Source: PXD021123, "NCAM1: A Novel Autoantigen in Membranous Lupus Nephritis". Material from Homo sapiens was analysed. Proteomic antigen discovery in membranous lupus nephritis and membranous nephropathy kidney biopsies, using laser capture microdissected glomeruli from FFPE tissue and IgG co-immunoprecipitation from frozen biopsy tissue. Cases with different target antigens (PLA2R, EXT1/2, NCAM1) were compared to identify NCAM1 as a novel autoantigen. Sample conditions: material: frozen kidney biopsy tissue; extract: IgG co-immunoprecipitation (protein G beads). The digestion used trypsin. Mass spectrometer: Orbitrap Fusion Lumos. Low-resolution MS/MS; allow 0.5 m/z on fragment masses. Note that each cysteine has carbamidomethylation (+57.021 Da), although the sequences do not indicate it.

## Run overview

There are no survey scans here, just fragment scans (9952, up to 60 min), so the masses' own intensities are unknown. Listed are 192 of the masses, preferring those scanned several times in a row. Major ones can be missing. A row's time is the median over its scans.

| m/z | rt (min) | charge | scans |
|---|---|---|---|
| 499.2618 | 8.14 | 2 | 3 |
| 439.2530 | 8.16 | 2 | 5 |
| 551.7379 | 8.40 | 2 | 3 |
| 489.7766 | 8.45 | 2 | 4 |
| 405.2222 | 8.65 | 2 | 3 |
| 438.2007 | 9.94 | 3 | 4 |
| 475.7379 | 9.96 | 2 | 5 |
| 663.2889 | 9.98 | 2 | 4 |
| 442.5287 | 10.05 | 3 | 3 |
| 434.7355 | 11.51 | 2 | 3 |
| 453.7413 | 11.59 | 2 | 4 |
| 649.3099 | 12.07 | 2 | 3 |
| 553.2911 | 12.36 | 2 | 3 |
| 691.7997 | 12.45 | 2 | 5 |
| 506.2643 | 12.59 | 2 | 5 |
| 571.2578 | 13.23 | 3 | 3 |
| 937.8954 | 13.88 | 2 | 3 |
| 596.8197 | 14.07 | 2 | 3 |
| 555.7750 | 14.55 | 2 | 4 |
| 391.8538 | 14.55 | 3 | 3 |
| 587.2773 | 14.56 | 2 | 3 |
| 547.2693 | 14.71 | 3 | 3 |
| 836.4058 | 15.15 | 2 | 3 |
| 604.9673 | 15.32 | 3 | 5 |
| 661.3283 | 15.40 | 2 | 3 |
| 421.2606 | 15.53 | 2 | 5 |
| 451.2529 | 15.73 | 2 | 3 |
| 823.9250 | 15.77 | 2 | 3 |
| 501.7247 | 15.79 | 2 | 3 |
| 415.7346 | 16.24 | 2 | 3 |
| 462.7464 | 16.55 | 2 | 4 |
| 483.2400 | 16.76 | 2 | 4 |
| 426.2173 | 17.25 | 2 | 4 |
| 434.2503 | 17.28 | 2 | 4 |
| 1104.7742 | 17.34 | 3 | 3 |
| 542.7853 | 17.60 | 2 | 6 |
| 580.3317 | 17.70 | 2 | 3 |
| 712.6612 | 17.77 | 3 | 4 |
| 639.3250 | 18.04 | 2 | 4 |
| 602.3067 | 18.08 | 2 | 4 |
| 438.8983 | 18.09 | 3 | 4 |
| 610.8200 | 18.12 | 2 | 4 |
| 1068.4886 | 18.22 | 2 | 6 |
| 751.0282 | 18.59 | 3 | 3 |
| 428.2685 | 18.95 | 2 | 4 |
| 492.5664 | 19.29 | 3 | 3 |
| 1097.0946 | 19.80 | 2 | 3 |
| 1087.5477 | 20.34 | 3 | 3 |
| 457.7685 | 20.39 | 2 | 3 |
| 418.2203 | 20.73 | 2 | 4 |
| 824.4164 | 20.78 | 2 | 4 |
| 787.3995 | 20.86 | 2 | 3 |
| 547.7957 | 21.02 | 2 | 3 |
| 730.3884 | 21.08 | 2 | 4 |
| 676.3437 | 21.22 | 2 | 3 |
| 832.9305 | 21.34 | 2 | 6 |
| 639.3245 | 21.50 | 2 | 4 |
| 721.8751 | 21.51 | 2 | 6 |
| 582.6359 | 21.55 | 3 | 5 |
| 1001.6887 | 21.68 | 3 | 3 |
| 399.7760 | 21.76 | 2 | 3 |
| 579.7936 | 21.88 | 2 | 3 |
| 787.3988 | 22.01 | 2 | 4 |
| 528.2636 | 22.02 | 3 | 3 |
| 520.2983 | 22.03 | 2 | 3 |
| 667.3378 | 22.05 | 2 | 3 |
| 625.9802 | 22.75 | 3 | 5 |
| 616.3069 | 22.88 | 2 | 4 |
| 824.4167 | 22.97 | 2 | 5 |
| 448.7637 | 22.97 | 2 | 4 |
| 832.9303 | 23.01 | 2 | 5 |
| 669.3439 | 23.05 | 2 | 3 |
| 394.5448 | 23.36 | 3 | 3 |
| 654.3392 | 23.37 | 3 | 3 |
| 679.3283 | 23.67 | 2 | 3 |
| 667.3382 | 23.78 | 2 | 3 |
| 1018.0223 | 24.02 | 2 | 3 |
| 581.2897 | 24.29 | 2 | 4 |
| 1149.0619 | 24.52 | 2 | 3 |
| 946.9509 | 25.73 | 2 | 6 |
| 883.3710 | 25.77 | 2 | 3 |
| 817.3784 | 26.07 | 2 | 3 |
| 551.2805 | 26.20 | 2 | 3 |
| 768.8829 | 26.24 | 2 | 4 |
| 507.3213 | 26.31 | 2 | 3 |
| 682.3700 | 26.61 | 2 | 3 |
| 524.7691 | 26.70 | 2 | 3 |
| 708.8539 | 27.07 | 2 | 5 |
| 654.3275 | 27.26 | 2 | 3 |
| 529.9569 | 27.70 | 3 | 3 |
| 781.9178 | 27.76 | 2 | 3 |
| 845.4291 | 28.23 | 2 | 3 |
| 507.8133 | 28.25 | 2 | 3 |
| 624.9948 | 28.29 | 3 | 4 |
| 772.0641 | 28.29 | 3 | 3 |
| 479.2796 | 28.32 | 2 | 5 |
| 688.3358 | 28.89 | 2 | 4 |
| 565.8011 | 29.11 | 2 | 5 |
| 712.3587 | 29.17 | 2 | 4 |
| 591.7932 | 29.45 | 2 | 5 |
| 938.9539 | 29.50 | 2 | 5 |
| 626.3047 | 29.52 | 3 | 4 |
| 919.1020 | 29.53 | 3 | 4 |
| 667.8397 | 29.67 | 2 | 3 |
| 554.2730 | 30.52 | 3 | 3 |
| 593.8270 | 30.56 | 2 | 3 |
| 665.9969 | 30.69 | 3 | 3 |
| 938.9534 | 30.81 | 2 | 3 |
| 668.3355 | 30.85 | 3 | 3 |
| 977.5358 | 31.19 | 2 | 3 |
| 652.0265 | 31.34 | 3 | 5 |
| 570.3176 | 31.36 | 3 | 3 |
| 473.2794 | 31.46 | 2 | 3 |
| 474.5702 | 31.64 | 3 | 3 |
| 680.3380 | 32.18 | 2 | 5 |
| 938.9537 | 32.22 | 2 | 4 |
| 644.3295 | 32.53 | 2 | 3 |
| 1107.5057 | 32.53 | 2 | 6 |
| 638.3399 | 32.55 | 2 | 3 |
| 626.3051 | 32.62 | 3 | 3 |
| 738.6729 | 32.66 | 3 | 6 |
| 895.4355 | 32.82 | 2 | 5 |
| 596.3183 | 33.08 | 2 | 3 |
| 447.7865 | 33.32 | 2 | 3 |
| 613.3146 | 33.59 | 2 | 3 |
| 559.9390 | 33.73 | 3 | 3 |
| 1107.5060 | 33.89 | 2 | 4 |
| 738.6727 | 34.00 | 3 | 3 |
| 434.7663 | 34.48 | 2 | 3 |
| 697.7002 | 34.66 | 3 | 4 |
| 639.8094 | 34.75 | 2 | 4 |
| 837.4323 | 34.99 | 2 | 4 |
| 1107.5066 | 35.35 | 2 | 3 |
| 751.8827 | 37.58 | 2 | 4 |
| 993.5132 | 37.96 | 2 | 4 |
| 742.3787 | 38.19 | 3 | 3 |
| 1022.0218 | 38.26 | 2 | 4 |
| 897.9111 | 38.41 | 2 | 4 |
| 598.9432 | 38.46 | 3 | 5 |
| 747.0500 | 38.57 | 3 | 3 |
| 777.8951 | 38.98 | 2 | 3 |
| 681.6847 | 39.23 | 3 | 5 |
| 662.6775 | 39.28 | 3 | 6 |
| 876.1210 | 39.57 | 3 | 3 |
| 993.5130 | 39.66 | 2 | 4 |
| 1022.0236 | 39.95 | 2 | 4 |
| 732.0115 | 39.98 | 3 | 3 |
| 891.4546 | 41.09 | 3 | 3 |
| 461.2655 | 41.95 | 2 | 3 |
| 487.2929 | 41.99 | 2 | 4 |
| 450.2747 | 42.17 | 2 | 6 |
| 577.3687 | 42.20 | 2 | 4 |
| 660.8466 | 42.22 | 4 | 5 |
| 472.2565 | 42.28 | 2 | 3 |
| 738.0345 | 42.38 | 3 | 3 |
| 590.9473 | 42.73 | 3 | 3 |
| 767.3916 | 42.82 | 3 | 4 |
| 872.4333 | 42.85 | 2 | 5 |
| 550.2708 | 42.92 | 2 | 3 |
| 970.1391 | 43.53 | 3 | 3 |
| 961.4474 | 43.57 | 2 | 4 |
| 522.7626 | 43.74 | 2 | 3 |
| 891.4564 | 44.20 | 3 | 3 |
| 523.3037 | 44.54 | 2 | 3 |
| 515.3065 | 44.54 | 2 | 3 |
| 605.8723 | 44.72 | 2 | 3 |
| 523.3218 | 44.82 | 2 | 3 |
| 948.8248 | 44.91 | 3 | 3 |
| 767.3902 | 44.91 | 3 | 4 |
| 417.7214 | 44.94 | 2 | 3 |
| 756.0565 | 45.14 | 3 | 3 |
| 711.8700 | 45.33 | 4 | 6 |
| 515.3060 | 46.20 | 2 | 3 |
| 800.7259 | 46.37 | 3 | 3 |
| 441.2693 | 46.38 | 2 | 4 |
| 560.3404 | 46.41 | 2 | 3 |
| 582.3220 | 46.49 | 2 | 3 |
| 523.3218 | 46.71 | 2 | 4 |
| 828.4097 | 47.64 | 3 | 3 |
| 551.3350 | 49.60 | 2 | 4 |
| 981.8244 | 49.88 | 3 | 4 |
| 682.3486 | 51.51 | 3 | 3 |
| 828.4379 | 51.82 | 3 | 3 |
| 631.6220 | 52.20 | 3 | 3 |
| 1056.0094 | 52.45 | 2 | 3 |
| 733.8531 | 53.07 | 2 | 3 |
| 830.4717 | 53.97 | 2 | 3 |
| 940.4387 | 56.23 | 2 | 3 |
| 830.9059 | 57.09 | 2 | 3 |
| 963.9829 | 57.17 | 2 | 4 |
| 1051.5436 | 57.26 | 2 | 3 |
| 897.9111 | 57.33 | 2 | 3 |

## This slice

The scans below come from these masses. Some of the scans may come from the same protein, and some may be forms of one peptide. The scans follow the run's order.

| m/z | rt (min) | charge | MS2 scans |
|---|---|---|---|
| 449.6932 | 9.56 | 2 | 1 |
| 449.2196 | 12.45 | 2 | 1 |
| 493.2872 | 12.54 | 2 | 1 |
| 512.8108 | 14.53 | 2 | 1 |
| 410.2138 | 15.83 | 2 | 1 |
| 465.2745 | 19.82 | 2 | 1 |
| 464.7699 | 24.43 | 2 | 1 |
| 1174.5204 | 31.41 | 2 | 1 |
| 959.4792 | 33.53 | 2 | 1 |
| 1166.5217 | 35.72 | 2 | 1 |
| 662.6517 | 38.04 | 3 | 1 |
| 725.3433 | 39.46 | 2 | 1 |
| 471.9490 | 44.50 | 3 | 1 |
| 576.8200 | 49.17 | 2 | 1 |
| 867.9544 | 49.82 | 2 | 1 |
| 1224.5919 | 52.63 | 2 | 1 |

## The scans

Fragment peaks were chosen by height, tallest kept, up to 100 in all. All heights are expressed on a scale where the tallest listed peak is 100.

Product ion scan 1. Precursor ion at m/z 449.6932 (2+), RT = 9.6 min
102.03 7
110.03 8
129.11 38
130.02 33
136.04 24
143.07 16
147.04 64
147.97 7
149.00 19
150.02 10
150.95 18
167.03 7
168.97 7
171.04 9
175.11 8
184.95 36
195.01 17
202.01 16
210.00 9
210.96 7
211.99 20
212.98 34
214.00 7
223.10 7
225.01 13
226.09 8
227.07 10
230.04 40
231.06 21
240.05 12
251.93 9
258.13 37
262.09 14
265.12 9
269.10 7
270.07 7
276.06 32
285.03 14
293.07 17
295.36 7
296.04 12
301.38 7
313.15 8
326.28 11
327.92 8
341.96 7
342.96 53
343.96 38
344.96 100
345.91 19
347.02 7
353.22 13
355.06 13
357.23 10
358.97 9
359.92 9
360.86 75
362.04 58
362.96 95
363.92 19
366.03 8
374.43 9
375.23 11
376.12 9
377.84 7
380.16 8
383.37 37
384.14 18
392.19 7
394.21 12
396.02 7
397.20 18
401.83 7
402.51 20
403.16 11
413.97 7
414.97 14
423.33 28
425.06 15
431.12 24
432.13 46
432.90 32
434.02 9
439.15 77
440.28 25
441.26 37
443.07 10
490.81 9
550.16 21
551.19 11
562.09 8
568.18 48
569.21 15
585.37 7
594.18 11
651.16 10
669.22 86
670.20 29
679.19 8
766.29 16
Fragment matches:
147.04,y1
276.06,y2
439.15,y3
568.18,y4
669.22,y5
392.19,y6^2+
230.04,b2
129.11,y1-H2O
550.16,y4-H2O
766.29,y6-NH3
211.99,b2-H2O
212.98,b2-NH3
443.07,b4-NH3
202.01,a2
136.04,immonium Y
440.28,y3 isotope
569.21,y4 isotope
670.20,y5 isotope
Leading candidate: DNTEYEK, probability 0.99
Source protein: Exostosin-1 (EXT1, Q16394)

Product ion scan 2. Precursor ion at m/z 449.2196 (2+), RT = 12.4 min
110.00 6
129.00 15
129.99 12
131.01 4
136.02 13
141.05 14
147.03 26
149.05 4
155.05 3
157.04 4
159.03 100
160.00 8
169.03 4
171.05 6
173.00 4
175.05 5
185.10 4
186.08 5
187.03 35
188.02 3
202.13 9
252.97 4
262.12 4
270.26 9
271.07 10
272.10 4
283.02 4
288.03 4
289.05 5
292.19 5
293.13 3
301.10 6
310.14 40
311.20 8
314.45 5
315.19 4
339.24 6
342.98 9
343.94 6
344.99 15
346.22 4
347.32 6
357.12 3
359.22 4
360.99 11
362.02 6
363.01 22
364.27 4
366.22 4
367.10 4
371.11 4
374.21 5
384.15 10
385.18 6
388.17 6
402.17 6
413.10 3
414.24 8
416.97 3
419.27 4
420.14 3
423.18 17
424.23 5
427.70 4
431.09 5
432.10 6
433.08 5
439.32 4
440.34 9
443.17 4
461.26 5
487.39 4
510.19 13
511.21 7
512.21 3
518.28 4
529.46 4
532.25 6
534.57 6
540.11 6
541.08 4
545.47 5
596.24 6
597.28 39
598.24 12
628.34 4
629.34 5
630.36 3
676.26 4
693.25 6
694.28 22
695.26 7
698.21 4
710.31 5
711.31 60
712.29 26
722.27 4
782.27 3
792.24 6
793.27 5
Fragment matches:
147.03,y1
310.14,y2
423.18,y3
510.19,y4
597.28,y5
711.31,y6
187.03,b2
301.10,b3
388.17,b4
129.00,y1-H2O
694.28,y6-NH3
169.03,b2-H2O
283.02,b3-H2O
371.11,b4-NH3
159.03,a2
440.34,parent-H2O^2+
136.02,immonium Y
424.23,y3 isotope
598.24,y5 isotope
695.26,y6-NH3 isotope
712.29,y6 isotope
Leading candidate: DANSSIYK, probability 0.99
Source protein: Exostosin-1 (EXT1, Q16394)

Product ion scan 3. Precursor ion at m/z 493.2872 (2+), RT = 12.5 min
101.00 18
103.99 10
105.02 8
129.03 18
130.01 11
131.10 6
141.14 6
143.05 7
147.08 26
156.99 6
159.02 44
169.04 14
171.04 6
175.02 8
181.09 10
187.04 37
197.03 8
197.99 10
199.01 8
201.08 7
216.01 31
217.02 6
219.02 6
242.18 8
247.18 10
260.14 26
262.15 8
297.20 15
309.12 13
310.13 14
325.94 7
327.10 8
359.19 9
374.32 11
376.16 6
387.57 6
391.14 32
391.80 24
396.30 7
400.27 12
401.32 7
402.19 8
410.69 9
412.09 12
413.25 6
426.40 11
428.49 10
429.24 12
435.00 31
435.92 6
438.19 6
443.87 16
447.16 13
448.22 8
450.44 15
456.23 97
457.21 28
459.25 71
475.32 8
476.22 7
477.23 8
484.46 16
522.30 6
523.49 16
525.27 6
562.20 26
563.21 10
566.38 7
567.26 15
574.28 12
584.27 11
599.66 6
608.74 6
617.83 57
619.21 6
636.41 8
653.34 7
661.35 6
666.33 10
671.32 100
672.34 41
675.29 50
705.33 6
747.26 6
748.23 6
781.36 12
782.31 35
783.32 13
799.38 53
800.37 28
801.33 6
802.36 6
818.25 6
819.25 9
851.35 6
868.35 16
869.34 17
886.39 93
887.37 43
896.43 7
Fragment matches:
147.08,y1
260.14,y2
359.19,y3
456.23,y4
584.27,y5
671.32,y6
799.38,y7
400.27,y7^2+
886.39,y8
443.87,y8^2+
187.04,b2
402.19,b4
129.03,y1-H2O
242.18,y2-H2O
438.19,y4-H2O
567.26,y5-NH3
653.34,y6-H2O
781.36,y7-H2O
169.04,b2-H2O
159.02,a2
484.46,parent-H2O^2+
457.21,y4 isotope
672.34,y6 isotope
800.37,y7 isotope
887.37,y8 isotope
Leading candidate: VSQSQPVLK, probability 0.99
Source protein: Exostosin-1 (EXT1, Q16394)

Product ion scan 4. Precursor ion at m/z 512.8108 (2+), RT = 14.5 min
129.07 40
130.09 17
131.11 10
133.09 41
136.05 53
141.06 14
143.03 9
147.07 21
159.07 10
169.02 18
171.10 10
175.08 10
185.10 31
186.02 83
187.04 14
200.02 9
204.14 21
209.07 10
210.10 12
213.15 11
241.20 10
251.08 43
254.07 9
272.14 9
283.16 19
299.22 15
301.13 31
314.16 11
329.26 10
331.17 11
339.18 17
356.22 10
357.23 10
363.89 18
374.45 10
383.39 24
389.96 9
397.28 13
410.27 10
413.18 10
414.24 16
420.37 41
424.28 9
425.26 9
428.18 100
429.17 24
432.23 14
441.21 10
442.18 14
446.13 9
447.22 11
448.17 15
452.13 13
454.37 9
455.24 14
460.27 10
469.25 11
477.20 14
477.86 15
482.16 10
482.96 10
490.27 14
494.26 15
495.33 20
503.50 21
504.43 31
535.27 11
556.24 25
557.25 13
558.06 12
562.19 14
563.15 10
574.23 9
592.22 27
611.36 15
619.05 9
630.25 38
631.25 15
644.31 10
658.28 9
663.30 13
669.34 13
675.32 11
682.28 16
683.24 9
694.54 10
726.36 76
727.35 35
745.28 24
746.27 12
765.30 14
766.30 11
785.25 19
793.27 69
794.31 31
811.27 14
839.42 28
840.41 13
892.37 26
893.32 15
Fragment matches:
147.07,y1
331.17,y3
428.18,y4
556.24,y5
669.34,y6
726.36,y7
839.42,y8
420.37,y8^2+
186.02,b2
356.22,b4
469.25,b5
129.07,y1-H2O
169.02,b2-NH3
452.13,b5-NH3
299.22,b3 or b6^2+
429.17,y4 isotope
727.35,y7 isotope
840.41,y8 isotope
Leading candidate: ANLGLKPPSK, probability 0.99
Source protein: Exostosin-1 (EXT1, Q16394)

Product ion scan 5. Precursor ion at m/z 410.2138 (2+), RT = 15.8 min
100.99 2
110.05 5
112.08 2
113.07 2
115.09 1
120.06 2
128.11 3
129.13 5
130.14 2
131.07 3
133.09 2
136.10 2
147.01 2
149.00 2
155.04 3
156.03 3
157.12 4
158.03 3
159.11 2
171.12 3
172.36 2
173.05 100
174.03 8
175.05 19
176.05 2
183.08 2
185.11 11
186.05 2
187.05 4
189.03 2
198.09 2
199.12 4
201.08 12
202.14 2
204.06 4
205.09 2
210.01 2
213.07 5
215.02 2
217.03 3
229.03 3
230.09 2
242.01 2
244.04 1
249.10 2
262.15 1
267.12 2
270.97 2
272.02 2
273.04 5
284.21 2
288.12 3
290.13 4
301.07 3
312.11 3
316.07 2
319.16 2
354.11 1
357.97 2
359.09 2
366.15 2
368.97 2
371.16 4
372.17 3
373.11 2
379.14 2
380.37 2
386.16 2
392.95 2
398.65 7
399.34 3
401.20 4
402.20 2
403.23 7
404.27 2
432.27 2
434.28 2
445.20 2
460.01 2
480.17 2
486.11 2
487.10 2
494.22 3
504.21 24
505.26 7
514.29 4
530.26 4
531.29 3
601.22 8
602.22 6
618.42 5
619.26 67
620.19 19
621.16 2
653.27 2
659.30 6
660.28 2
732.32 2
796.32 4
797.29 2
Fragment matches:
175.05,y1
290.13,y2
403.23,y3
504.21,y4
619.26,y5
201.08,b2
316.07,b3
530.26,b5
157.12,y1-H2O
273.04,y2-NH3
386.16,y3-NH3
601.22,y5-H2O
173.05,a2
288.12,a3
404.27,y3 isotope
505.26,y4 isotope
620.19,y5 isotope
Leading candidate: SLDTLDR, probability 0.99
Source protein: Exostosin-1 (EXT1, Q16394)

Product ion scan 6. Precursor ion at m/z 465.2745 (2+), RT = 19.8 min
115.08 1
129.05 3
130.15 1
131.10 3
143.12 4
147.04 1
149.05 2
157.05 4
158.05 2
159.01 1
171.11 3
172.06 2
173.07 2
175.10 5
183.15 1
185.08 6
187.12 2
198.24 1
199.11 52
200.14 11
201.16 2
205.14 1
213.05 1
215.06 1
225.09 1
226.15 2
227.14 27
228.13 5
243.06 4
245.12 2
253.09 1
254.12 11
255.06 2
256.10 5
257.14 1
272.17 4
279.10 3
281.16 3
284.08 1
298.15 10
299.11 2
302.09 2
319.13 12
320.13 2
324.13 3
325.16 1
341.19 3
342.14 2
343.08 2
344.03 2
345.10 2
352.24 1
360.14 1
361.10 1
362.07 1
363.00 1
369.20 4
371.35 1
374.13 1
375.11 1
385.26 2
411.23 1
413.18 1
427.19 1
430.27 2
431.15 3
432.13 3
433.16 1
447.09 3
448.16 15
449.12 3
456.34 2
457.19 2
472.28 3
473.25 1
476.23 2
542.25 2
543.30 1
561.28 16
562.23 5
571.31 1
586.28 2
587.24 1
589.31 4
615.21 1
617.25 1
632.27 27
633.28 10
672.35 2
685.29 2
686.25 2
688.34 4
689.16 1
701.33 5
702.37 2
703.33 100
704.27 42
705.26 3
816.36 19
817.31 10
Fragment matches:
175.10,y1
319.13,y3
448.16,y4
561.28,y5
632.27,y6
703.33,y7
816.36,y8
227.14,b2
298.15,b3
369.20,b4
157.05,y1-H2O
302.09,y3-NH3
431.15,y4-NH3
685.29,y7-H2O
199.11,a2
341.19,a4
449.12,y4 isotope
562.23,y5 isotope
633.28,y6 isotope
704.27,y7 isotope
817.31,y8 isotope
Leading candidate: ILAAIEGSR, probability 0.99
Source protein: Exostosin-1 (EXT1, Q16394)

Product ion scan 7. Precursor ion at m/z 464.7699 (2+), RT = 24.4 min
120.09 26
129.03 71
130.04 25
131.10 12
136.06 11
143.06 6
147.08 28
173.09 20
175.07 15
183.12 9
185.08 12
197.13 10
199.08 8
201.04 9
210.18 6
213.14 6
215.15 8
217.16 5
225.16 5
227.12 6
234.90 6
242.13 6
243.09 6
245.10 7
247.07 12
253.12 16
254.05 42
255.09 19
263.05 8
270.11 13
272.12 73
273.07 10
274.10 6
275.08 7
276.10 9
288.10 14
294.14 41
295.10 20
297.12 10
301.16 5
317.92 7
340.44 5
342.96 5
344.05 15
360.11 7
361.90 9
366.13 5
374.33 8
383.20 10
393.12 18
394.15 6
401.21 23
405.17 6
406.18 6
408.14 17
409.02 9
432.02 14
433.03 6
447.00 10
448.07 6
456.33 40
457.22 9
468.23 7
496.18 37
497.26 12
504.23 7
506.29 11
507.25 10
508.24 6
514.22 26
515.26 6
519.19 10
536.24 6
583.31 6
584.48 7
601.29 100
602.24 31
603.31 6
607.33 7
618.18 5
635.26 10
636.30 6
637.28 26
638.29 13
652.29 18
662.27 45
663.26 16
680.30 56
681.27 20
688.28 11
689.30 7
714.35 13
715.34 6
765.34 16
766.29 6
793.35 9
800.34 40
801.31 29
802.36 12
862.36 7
Fragment matches:
147.08,y1
294.14,y2
393.12,y3
506.29,y4
254.05,y4^2+
637.28,y5
800.34,y6
536.24,b4
635.26,b5
129.03,y1-H2O
276.10,y2-H2O
275.08,b2-NH3
405.17,b3-H2O
519.19,b4-NH3
618.18,b5-NH3
765.34,b6-NH3
607.33,a5
120.09,immonium F
136.06,immonium Y
394.15,y3 isotope
638.29,y5 isotope
766.29,b6-NH3 isotope
Leading candidate: KYMLVFK, probability 0.99
Source protein: Exostosin-1 (EXT1, Q16394)

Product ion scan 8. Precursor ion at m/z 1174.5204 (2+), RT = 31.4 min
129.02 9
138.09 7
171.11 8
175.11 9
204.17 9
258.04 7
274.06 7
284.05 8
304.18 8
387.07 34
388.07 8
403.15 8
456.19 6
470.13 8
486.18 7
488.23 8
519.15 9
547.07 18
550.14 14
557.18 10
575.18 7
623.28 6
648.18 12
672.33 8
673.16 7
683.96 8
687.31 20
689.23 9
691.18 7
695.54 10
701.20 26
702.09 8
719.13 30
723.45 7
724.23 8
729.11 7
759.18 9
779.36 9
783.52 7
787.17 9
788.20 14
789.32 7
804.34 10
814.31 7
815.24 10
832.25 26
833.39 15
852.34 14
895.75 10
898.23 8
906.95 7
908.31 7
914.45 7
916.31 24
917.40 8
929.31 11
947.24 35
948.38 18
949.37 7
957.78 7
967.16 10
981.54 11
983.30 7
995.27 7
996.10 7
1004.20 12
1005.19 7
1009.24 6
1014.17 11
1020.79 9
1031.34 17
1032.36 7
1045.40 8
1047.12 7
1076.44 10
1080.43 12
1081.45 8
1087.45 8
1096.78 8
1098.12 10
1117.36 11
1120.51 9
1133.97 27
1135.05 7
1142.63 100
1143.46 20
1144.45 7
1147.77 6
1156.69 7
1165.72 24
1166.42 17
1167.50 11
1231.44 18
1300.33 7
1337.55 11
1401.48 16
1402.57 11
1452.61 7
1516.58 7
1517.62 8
Fragment matches:
175.11,y1
304.18,y2
403.15,y3
550.14,y4
687.31,y5
788.20,y6
916.31,y7
1031.34,y8
1144.45,y9
1231.44,y10
1401.48,y12
1516.58,y13
981.54,y17^2+
258.04,b2
387.07,b3
547.07,b4
648.18,b5
719.13,b6
832.25,b7
947.24,b8
1004.20,b9
1117.36,b10
814.31,b7-H2O
929.31,b8-H2O
519.15,a4
691.18,a6
701.20,b6-H2O or y12^2+
815.24,y14^2+ or b7-NH3
388.07,b3 isotope
789.32,y6 isotope
833.39,b7 isotope
917.40,y7 isotope
948.38,b8 isotope
1005.19,b9 isotope
1032.36,y8 isotope
1402.57,y12 isotope
1517.62,y13 isotope
Leading candidate: CPECTAIDGLSLDQTHM(ox)VER, probability 0.99
Source protein: Exostosin-2 (EXT2, Q93063)

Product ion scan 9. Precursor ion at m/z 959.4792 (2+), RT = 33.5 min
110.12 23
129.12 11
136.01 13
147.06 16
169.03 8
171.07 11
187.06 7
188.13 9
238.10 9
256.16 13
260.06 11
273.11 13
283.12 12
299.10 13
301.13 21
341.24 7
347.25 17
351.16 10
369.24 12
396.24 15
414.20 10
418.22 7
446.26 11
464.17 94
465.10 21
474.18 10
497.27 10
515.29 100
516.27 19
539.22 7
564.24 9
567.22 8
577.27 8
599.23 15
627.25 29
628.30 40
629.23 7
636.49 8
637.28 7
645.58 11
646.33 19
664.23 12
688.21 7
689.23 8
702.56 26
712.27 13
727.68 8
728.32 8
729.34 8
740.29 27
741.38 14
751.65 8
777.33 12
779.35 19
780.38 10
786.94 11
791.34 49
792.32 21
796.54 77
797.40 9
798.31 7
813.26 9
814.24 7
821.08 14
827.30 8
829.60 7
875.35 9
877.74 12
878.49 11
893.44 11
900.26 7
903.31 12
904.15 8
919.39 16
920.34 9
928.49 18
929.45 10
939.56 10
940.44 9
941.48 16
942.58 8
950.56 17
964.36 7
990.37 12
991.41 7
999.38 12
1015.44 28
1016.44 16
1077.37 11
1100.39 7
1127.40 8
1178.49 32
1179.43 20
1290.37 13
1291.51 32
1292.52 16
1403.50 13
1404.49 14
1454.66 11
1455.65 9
Fragment matches:
147.06,y1
260.06,y2
347.25,y3
418.22,y4
515.29,y5
628.30,y6
791.34,y7
396.24,y7^2+
928.49,y8
1015.44,y9
1178.49,y10
1291.51,y11
1454.66,y12
796.54,y13^2+
464.17,b3
627.25,b4
740.29,b5
903.31,b6
990.37,b7
1127.40,b8
1290.37,b9
1403.50,b10
129.12,y1-H2O
497.27,y5-H2O
446.26,b3-H2O
299.10,a2
599.23,a4
712.27,a5
875.35,a6
950.56,parent-H2O^2+
110.12,immonium H
465.10,b3 isotope
516.27,y5 isotope
629.23,y6 isotope
741.38,b5 isotope
792.32,y7 isotope
904.15,b6 isotope
929.45,y8 isotope
991.41,b7 isotope
1016.44,y9 isotope
1179.43,y10 isotope
1292.52,y11 isotope
1404.49,b10 isotope
1455.65,y12 isotope
Leading candidate: YYHYLYSHYLPASLK, probability 0.99
Source protein: Exostosin-1 (EXT1, Q16394)

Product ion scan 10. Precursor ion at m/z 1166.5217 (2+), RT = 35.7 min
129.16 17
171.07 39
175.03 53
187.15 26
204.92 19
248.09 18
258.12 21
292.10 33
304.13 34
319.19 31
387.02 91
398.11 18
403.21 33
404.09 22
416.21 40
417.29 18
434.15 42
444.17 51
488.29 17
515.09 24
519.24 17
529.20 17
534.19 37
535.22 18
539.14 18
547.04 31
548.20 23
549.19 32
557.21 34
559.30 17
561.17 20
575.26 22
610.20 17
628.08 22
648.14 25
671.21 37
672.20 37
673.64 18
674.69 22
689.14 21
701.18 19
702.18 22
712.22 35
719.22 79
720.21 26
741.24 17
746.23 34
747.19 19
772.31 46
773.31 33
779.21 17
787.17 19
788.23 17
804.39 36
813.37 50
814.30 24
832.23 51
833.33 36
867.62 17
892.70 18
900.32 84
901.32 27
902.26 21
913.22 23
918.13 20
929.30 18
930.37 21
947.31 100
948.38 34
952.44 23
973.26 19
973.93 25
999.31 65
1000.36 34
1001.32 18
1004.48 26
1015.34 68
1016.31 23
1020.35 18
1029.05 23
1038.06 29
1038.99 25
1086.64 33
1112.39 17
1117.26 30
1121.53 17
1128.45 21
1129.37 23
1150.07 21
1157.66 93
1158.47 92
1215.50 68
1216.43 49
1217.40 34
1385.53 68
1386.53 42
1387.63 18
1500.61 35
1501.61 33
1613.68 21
Against scan 8, this peptide measures about 16.00 Da lighter. Recurring here: scan 8's b5, b6, b7, b8, b10, y1, y2 and y3. Moved by the same mass: scan 8's y4 to 534.19, y5 to 671.21, y6 to 772.31, y7 to 900.32, y8 to 1015.34.
Fragment matches:
175.03,y1
304.13,y2
403.21,y3
534.19,y4
671.21,y5
772.31,y6
900.32,y7
1015.34,y8
1128.45,y9
1215.50,y10
1385.53,y12
1500.61,y13
1613.68,y14
1038.06,y18^2+
1086.64,y19^2+
258.12,b2
387.02,b3
547.04,b4
648.14,b5
719.22,b6
832.23,b7
947.31,b8
1117.26,b10
1029.05,y18-H2O^2+
701.18,b6-H2O
929.30,b8-H2O
1157.66,parent-H2O^2+
535.22,y4 isotope
720.21,b6 isotope
901.32,y7 isotope
948.38,b8 isotope
1016.31,y8 isotope
1216.43,y10 isotope
1386.53,y12 isotope
1501.61,y13 isotope
Leading candidate: CPECTAIDGLSLDQTHMVER, probability 0.99
Source protein: Exostosin-2 (EXT2, Q93063)

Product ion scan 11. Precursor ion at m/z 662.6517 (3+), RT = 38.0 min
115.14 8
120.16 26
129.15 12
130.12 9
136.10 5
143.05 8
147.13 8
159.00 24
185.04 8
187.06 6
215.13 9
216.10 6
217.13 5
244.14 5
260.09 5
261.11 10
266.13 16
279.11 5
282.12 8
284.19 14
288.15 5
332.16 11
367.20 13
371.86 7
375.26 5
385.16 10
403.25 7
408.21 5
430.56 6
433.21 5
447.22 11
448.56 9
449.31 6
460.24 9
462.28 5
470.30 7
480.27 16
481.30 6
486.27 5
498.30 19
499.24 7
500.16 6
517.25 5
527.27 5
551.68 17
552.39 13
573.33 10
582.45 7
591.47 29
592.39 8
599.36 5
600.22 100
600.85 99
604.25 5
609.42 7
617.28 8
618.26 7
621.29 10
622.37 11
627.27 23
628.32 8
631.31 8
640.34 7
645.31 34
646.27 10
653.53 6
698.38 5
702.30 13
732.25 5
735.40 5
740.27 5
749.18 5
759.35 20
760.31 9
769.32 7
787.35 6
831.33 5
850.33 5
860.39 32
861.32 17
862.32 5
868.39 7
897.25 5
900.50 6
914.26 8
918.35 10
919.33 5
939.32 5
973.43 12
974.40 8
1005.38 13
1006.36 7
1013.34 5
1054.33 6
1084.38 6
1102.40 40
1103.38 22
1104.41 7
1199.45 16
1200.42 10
Fragment matches:
147.13,y1
284.19,y2
447.22,y3
631.31,y5
702.30,y6
759.35,y7
860.39,y8
973.43,y9
735.40,y13^2+
900.50,y16^2+
600.22,y16^3+
288.15,b2
517.25,b4
914.26,b7
1013.34,b8
266.13,y2-H2O
385.16,b3-NH3
749.18,b6-H2O
897.25,b7-NH3
498.30,b8-H2O^2+
260.09,a2
645.31,y12-H2O^2+ or y12-NH3^2+
136.10,immonium Y
159.00,immonium W
760.31,y7 isotope
861.32,y8 isotope
974.40,y9 isotope
Leading candidate: WTNDYSM(ox)VLTGAAIYHK, probability 0.99
Source protein: Exostosin-1 (EXT1, Q16394)

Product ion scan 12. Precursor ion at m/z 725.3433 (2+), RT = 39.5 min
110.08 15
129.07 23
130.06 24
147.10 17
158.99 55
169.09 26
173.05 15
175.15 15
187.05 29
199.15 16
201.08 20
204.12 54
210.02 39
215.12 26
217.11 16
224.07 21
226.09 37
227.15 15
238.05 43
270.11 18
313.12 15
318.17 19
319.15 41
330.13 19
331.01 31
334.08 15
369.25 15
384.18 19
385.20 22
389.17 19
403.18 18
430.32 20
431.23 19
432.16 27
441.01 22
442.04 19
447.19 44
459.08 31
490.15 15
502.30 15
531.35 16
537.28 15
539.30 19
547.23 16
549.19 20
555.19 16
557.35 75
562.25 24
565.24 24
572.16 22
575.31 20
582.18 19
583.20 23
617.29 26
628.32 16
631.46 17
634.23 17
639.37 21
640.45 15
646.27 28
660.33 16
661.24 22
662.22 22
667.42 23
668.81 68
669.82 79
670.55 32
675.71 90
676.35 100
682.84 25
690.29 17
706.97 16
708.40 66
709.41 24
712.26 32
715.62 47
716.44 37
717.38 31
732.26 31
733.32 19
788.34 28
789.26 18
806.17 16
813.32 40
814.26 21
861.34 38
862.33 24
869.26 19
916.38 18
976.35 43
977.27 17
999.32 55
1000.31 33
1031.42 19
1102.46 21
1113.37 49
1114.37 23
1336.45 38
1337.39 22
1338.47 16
Fragment matches: none made
Leading candidate: not identified

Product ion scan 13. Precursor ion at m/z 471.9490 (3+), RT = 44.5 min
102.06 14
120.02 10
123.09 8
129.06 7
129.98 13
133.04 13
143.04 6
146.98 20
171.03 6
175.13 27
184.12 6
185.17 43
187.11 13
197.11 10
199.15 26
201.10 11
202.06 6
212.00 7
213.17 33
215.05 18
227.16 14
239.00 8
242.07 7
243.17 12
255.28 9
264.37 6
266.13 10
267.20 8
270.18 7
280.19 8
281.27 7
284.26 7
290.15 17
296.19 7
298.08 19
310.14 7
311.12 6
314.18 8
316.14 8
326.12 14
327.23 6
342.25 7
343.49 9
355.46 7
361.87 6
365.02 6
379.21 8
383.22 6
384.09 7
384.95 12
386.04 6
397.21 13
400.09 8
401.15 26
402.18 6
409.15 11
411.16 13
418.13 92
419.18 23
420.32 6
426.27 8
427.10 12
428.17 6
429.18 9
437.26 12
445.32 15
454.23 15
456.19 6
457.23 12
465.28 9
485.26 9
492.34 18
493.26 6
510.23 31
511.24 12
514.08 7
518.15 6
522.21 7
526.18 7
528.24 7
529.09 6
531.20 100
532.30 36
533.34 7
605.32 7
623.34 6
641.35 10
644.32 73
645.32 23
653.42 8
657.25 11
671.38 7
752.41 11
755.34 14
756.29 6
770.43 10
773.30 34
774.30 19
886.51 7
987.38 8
Fragment matches:
175.13,y1
290.15,y2
418.13,y3
531.20,y4
266.13,y4^2+
644.32,y5
773.30,y6
886.51,y7
987.38,y8
213.17,b2
326.12,b3
427.10,b4
528.24,b5
641.35,b6
770.43,b7
400.09,y3-H2O
401.15,y3-NH3
409.15,b4-H2O
510.23,b5-H2O
623.34,b6-H2O
752.41,b7-H2O
185.17,a2
402.18,y3-NH3 isotope
419.18,y3 isotope
511.24,b5-H2O isotope
532.30,y4 isotope
645.32,y5 isotope
774.30,y6 isotope
Leading candidate: IVLTTLEIIQDR, probability 0.99
Source protein: Exostosin-1 (EXT1, Q16394)

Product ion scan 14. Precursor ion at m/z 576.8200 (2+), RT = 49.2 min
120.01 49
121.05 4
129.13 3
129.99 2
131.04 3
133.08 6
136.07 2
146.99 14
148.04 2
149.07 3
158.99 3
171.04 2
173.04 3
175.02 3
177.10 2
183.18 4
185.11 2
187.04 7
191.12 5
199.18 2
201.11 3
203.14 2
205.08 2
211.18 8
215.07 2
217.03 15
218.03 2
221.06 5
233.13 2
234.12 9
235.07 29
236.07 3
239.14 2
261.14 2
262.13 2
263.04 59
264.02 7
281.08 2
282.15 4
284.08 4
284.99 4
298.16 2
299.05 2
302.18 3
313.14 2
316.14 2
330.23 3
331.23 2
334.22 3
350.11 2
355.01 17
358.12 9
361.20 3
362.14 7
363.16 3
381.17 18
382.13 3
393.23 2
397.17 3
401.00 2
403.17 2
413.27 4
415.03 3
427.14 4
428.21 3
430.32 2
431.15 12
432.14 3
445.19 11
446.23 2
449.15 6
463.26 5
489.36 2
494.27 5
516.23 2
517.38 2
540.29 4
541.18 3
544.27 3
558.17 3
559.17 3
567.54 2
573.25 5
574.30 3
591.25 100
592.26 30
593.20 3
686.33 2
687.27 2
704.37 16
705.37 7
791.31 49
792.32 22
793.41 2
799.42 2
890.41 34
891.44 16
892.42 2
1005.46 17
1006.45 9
Fragment matches:
146.99,y1
234.12,y2
381.17,y3
494.27,y4
591.25,y5
704.37,y6
791.31,y7
890.41,y8
1005.46,y9
263.04,b2
362.14,b3
449.15,b4
129.13,y1-H2O
217.03,y2-NH3
573.25,y5-H2O
431.15,b4-H2O
544.27,b5-H2O
235.07,a2
382.13,y3 isotope
592.26,y5 isotope
705.37,y6 isotope
792.32,y7 isotope
891.44,y8 isotope
Leading candidate: FDVSIPLFSK, probability 0.99
Source protein: Exostosin-1 (EXT1, Q16394)

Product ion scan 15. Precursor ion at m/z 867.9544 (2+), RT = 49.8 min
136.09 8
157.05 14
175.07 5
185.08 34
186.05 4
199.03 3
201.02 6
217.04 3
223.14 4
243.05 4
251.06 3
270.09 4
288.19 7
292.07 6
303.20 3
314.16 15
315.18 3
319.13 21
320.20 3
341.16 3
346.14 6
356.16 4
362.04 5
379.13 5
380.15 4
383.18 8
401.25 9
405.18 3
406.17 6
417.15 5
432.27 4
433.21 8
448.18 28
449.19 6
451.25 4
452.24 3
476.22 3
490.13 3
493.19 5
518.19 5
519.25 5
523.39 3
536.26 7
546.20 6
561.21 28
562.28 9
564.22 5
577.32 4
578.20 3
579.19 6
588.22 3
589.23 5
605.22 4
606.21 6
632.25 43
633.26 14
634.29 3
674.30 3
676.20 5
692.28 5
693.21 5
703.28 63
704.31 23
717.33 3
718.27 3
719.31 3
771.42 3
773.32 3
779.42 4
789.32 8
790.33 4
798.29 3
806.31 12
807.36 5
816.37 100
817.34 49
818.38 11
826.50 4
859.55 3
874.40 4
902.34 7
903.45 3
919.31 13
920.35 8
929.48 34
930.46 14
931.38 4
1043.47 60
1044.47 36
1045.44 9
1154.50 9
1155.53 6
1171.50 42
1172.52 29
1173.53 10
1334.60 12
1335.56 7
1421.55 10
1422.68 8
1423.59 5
Compared with scan 6, this peptide measures about 805.36 Da heavier. Recurring here: that scan's y1, y3, y4, y5, y6, y7 and y8.
Fragment matches:
175.07,y1
319.13,y3
448.18,y4
561.21,y5
632.25,y6
703.28,y7
816.37,y8
929.48,y9
1043.47,y10
1171.50,y11
1334.60,y12
1421.55,y13
185.08,b2
314.16,b3
401.25,b4
564.22,b5
692.28,b6
806.31,b7
919.31,b8
798.29,y8-H2O
1154.50,y11-NH3
383.18,b4-H2O
546.20,b5-H2O
674.30,b6-H2O
789.32,b7-NH3
902.34,b8-NH3
536.26,a5
157.05,a2 or y1-H2O
136.09,immonium Y
449.19,y4 isotope
562.28,y5 isotope
633.26,y6 isotope
704.31,y7 isotope
790.33,b7-NH3 isotope
807.36,b7 isotope
817.34,y8 isotope
903.45,b8-NH3 isotope
920.35,b8 isotope
930.46,y9 isotope
1044.47,y10 isotope
1155.53,y11-NH3 isotope
1172.52,y11 isotope
1335.56,y12 isotope
1422.68,y13 isotope
Leading candidate: IAESYQNILAAIEGSR, probability 0.99
Source protein: Exostosin-1 (EXT1, Q16394)

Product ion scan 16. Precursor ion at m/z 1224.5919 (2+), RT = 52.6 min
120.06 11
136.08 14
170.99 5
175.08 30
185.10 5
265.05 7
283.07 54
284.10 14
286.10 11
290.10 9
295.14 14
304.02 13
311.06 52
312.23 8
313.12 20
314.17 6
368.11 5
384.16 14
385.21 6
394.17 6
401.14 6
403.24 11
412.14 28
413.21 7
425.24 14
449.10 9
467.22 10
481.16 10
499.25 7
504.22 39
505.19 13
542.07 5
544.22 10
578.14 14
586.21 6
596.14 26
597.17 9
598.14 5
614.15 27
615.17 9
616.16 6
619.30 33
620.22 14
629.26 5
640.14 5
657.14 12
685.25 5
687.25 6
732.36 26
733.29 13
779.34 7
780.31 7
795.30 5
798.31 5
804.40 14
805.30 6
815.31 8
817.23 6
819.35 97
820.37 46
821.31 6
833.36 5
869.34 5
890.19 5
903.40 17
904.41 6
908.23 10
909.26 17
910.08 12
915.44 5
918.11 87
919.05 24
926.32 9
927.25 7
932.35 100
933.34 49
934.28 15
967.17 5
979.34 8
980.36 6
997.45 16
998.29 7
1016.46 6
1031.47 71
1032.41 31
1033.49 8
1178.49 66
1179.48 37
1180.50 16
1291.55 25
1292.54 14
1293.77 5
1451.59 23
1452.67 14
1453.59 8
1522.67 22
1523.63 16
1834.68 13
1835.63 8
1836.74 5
Relative to scan 5, the neutral mass is about 1628.76 Da heavier. Shared peaks include that scan's y1, y2, y3, y4 and y5.
Fragment matches:
175.08,y1
290.10,y2
403.24,y3
504.22,y4
619.30,y5
732.36,y6
819.35,y7
932.35,y8
1031.47,y9
1178.49,y10
1291.55,y11
1451.59,y12
1522.67,y13
869.34,y15^2+
918.11,y16^2+
311.06,b2
412.14,b3
499.25,b4
614.15,b5
798.31,b7
926.32,b8
997.45,b9
915.44,y8-NH3
394.17,b3-H2O
481.16,b4-H2O
596.14,b5-H2O
780.31,b7-H2O
908.23,b8-H2O
909.26,b8-NH3
979.34,b9-H2O
283.07,a2
384.16,a3
586.21,a5
136.08,immonium Y
413.21,b3 isotope
505.19,y4 isotope
597.17,b5-H2O isotope
615.17,b5 isotope
620.22,y5 isotope
733.29,y6 isotope
820.37,y7 isotope
910.08,b8-NH3 isotope
927.25,b8 isotope
933.34,y8 isotope
998.29,b9 isotope
1032.41,y9 isotope
1179.48,y10 isotope
1292.54,y11 isotope
1452.67,y12 isotope
1523.63,y13 isotope
Leading candidate: FYTSDPSQACLFVLSLDTLDR, probability 0.99
Source protein: Exostosin-1 (EXT1, Q16394)

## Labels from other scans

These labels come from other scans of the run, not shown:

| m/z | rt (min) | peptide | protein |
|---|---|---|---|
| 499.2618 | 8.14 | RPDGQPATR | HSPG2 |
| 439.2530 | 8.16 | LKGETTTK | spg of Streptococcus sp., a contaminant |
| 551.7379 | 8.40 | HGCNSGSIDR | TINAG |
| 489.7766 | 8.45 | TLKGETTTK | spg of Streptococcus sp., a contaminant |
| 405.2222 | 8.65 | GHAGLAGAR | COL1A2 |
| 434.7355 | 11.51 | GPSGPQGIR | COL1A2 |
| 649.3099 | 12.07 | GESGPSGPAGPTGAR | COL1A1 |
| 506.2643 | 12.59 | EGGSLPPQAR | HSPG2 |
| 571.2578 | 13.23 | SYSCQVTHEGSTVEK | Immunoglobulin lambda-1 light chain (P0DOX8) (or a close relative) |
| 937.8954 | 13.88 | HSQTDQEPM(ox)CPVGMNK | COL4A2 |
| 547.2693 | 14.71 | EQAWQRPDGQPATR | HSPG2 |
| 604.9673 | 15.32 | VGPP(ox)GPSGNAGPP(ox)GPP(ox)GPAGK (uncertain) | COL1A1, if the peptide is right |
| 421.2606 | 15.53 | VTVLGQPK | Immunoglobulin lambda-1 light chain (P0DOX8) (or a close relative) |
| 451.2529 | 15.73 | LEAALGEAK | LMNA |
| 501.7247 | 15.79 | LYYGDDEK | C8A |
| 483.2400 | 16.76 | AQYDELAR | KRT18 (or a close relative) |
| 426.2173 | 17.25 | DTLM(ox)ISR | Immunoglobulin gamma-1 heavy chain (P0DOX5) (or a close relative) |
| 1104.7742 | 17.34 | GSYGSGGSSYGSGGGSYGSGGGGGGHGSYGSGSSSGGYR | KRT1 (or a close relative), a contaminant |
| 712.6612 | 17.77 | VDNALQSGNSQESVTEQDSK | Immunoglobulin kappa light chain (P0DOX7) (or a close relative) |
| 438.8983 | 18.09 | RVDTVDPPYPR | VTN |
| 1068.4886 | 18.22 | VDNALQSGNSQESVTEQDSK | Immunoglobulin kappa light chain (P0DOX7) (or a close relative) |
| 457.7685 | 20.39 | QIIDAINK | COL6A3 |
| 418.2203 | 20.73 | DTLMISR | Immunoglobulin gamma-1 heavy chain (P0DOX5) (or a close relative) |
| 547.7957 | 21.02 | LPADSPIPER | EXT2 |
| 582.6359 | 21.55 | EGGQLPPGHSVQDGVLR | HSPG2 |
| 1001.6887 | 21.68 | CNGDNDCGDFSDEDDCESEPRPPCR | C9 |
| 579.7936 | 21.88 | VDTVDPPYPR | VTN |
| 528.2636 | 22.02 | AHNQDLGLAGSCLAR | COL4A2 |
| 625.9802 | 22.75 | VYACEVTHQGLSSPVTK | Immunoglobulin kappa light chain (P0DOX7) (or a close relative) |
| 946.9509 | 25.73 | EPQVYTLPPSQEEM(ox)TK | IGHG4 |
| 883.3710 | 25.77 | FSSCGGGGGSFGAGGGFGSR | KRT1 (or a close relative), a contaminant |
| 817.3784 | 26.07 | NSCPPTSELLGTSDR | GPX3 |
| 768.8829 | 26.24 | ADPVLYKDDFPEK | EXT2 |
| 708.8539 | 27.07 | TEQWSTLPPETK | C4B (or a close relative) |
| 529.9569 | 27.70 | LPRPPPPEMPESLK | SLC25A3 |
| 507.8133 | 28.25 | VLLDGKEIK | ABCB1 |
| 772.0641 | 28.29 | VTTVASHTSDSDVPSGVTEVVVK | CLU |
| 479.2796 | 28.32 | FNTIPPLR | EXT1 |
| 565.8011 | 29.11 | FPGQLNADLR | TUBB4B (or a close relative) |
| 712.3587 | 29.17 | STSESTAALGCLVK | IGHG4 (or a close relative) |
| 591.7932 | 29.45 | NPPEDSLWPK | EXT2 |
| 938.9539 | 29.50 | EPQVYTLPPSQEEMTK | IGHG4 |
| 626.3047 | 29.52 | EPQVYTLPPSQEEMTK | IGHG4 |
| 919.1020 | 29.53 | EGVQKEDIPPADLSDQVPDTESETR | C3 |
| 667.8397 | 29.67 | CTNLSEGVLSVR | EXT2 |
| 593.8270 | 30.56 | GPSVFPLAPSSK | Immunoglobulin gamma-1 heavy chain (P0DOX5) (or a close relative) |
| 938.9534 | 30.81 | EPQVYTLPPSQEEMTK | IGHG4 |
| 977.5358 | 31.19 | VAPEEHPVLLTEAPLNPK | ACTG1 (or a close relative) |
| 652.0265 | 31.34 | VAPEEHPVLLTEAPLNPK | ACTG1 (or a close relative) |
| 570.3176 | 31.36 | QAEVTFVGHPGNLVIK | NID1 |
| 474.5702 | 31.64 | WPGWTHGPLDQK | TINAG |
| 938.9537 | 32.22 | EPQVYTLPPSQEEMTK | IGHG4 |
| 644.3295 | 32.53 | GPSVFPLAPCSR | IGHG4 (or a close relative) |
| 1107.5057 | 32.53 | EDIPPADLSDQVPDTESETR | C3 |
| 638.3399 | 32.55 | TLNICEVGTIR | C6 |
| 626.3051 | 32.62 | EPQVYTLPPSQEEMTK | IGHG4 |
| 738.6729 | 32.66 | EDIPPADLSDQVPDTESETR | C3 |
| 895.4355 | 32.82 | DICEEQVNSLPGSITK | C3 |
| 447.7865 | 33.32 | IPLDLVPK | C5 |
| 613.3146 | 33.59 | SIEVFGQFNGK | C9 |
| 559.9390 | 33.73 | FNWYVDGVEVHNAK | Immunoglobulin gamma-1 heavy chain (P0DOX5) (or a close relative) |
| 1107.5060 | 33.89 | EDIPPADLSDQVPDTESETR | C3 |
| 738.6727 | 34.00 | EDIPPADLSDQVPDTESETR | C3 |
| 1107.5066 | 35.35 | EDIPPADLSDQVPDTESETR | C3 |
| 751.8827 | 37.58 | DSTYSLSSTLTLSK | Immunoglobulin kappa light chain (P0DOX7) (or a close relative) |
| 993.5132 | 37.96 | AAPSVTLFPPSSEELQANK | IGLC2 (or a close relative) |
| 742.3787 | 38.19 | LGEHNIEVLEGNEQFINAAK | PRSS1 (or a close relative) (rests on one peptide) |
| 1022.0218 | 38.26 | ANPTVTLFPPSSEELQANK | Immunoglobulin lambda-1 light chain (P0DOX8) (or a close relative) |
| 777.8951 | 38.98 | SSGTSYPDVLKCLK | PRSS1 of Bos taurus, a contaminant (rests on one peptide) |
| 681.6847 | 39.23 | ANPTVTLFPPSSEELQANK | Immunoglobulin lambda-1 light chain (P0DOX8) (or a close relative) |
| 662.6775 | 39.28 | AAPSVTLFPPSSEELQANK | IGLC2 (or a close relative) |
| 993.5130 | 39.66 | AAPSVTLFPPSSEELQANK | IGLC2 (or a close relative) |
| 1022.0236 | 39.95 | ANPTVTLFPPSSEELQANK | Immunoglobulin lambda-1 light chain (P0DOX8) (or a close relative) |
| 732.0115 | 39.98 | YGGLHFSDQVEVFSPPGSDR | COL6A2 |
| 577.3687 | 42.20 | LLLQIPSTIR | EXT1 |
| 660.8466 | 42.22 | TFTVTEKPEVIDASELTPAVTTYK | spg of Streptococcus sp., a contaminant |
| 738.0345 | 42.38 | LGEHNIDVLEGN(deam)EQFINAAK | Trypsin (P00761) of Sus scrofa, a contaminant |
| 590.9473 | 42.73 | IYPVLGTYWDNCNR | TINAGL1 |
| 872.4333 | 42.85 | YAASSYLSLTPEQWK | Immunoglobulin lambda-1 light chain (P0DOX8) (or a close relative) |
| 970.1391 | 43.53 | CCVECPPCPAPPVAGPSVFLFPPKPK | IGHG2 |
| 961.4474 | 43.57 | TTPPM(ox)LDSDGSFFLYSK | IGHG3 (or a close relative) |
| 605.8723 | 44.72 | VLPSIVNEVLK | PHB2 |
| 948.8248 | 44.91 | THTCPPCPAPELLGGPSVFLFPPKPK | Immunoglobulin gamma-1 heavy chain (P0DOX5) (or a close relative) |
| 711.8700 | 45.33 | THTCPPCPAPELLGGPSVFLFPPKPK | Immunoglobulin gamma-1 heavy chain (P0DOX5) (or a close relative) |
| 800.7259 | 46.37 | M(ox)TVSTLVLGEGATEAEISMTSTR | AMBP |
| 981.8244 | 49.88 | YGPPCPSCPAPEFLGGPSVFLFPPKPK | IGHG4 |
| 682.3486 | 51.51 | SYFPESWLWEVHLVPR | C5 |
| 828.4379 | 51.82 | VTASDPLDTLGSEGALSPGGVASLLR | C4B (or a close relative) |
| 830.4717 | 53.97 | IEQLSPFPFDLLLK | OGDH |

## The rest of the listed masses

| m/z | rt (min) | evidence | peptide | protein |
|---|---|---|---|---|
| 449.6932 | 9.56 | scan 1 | DNTEYEK | EXT1 |
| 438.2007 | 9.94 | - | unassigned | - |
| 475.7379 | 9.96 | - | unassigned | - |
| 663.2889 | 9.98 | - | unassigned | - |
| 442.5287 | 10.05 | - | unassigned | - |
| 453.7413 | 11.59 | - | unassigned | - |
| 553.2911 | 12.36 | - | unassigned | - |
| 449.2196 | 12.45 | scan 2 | DANSSIYK | EXT1 |
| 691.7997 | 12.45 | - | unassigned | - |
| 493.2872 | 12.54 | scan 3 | VSQSQPVLK | EXT1 |
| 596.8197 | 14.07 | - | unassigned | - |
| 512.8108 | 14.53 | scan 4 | ANLGLKPPSK | EXT1 |
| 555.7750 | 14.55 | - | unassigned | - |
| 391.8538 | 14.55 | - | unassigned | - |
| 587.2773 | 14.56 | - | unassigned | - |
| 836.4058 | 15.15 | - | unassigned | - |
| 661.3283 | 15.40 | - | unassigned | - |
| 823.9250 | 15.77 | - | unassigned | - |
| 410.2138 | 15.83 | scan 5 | SLDTLDR | EXT1 |
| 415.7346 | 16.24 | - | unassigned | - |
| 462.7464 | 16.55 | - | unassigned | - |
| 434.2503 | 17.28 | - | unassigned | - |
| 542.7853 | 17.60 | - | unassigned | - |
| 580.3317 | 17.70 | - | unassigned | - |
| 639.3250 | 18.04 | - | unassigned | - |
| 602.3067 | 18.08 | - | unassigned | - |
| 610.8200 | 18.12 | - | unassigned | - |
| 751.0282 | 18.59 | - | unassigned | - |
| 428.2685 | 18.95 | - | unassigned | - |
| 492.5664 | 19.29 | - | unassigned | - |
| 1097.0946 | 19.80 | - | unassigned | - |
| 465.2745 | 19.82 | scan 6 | ILAAIEGSR | EXT1 |
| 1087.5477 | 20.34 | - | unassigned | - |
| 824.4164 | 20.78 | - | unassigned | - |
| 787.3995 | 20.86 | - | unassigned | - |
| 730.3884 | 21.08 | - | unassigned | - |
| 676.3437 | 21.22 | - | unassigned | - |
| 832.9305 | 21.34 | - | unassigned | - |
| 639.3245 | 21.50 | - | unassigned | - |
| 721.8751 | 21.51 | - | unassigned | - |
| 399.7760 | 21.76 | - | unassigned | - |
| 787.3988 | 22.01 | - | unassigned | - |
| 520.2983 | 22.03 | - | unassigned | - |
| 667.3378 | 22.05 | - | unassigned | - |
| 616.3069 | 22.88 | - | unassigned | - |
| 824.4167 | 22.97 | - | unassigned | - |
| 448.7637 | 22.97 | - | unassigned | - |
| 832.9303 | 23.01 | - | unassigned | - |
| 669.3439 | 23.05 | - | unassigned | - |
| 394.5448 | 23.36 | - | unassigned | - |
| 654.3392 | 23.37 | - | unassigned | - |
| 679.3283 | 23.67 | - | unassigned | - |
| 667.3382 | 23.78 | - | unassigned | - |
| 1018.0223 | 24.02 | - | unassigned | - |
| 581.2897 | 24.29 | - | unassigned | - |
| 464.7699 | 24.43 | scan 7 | KYMLVFK | EXT1 |
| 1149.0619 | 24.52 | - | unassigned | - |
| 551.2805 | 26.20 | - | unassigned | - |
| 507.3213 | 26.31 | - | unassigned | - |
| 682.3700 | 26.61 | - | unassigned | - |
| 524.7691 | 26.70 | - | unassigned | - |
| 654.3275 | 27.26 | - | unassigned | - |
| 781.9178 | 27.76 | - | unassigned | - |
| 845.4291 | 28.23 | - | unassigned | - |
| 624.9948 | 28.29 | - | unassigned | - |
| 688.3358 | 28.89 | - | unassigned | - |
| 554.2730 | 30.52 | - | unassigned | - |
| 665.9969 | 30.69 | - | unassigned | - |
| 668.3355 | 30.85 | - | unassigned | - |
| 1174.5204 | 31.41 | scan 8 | CPECTAIDGLSLDQTHM(ox)VER | EXT2 |
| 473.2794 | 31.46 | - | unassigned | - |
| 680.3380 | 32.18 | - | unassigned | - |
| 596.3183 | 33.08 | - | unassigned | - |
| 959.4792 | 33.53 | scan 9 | YYHYLYSHYLPASLK | EXT1 |
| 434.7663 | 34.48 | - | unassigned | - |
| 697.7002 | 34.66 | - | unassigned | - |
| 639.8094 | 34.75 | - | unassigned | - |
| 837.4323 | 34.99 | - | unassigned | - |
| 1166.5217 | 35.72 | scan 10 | CPECTAIDGLSLDQTHMVER | EXT2 |
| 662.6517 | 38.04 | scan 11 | WTNDYSM(ox)VLTGAAIYHK | EXT1 |
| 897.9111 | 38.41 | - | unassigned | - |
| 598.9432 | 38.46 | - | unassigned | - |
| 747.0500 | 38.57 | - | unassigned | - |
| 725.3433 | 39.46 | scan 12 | unassigned | - |
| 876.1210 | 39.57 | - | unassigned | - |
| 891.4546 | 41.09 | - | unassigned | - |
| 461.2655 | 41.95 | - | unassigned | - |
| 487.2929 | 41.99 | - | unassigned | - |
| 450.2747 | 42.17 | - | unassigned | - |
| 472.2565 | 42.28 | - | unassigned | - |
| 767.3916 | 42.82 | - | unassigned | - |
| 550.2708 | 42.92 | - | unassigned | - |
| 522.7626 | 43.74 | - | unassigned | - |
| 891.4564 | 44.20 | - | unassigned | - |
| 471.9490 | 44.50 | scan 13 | IVLTTLEIIQDR | EXT1 |
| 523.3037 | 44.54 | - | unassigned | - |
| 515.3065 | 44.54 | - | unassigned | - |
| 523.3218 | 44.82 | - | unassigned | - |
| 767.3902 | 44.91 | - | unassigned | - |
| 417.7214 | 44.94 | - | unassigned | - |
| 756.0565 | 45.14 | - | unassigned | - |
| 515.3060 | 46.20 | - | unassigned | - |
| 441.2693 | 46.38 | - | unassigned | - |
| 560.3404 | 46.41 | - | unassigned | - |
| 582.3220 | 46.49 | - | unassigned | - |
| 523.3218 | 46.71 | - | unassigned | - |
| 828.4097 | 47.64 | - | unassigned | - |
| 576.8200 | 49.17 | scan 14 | FDVSIPLFSK | EXT1 |
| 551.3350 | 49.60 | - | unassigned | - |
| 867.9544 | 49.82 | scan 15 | IAESYQNILAAIEGSR | EXT1 |
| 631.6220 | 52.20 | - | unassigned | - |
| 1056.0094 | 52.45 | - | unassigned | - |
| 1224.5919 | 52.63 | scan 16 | FYTSDPSQACLFVLSLDTLDR | EXT1 |
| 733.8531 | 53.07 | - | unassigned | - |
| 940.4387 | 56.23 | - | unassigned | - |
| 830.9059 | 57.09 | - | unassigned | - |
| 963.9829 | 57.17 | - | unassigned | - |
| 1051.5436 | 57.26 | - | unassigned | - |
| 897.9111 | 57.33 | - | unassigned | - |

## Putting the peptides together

- Scans 1, 2, 3, 4, 5, 6, 7, 9, 11, 13, 14, 15 and 16: 13 peptides of Exostosin-1 (EXT1, Q16394). These scans cover residues 87-94, 127-163, 230-239, 261-267, 315-321, 422-433, 470-479, 491-499 and 612-643 of its 746 residues.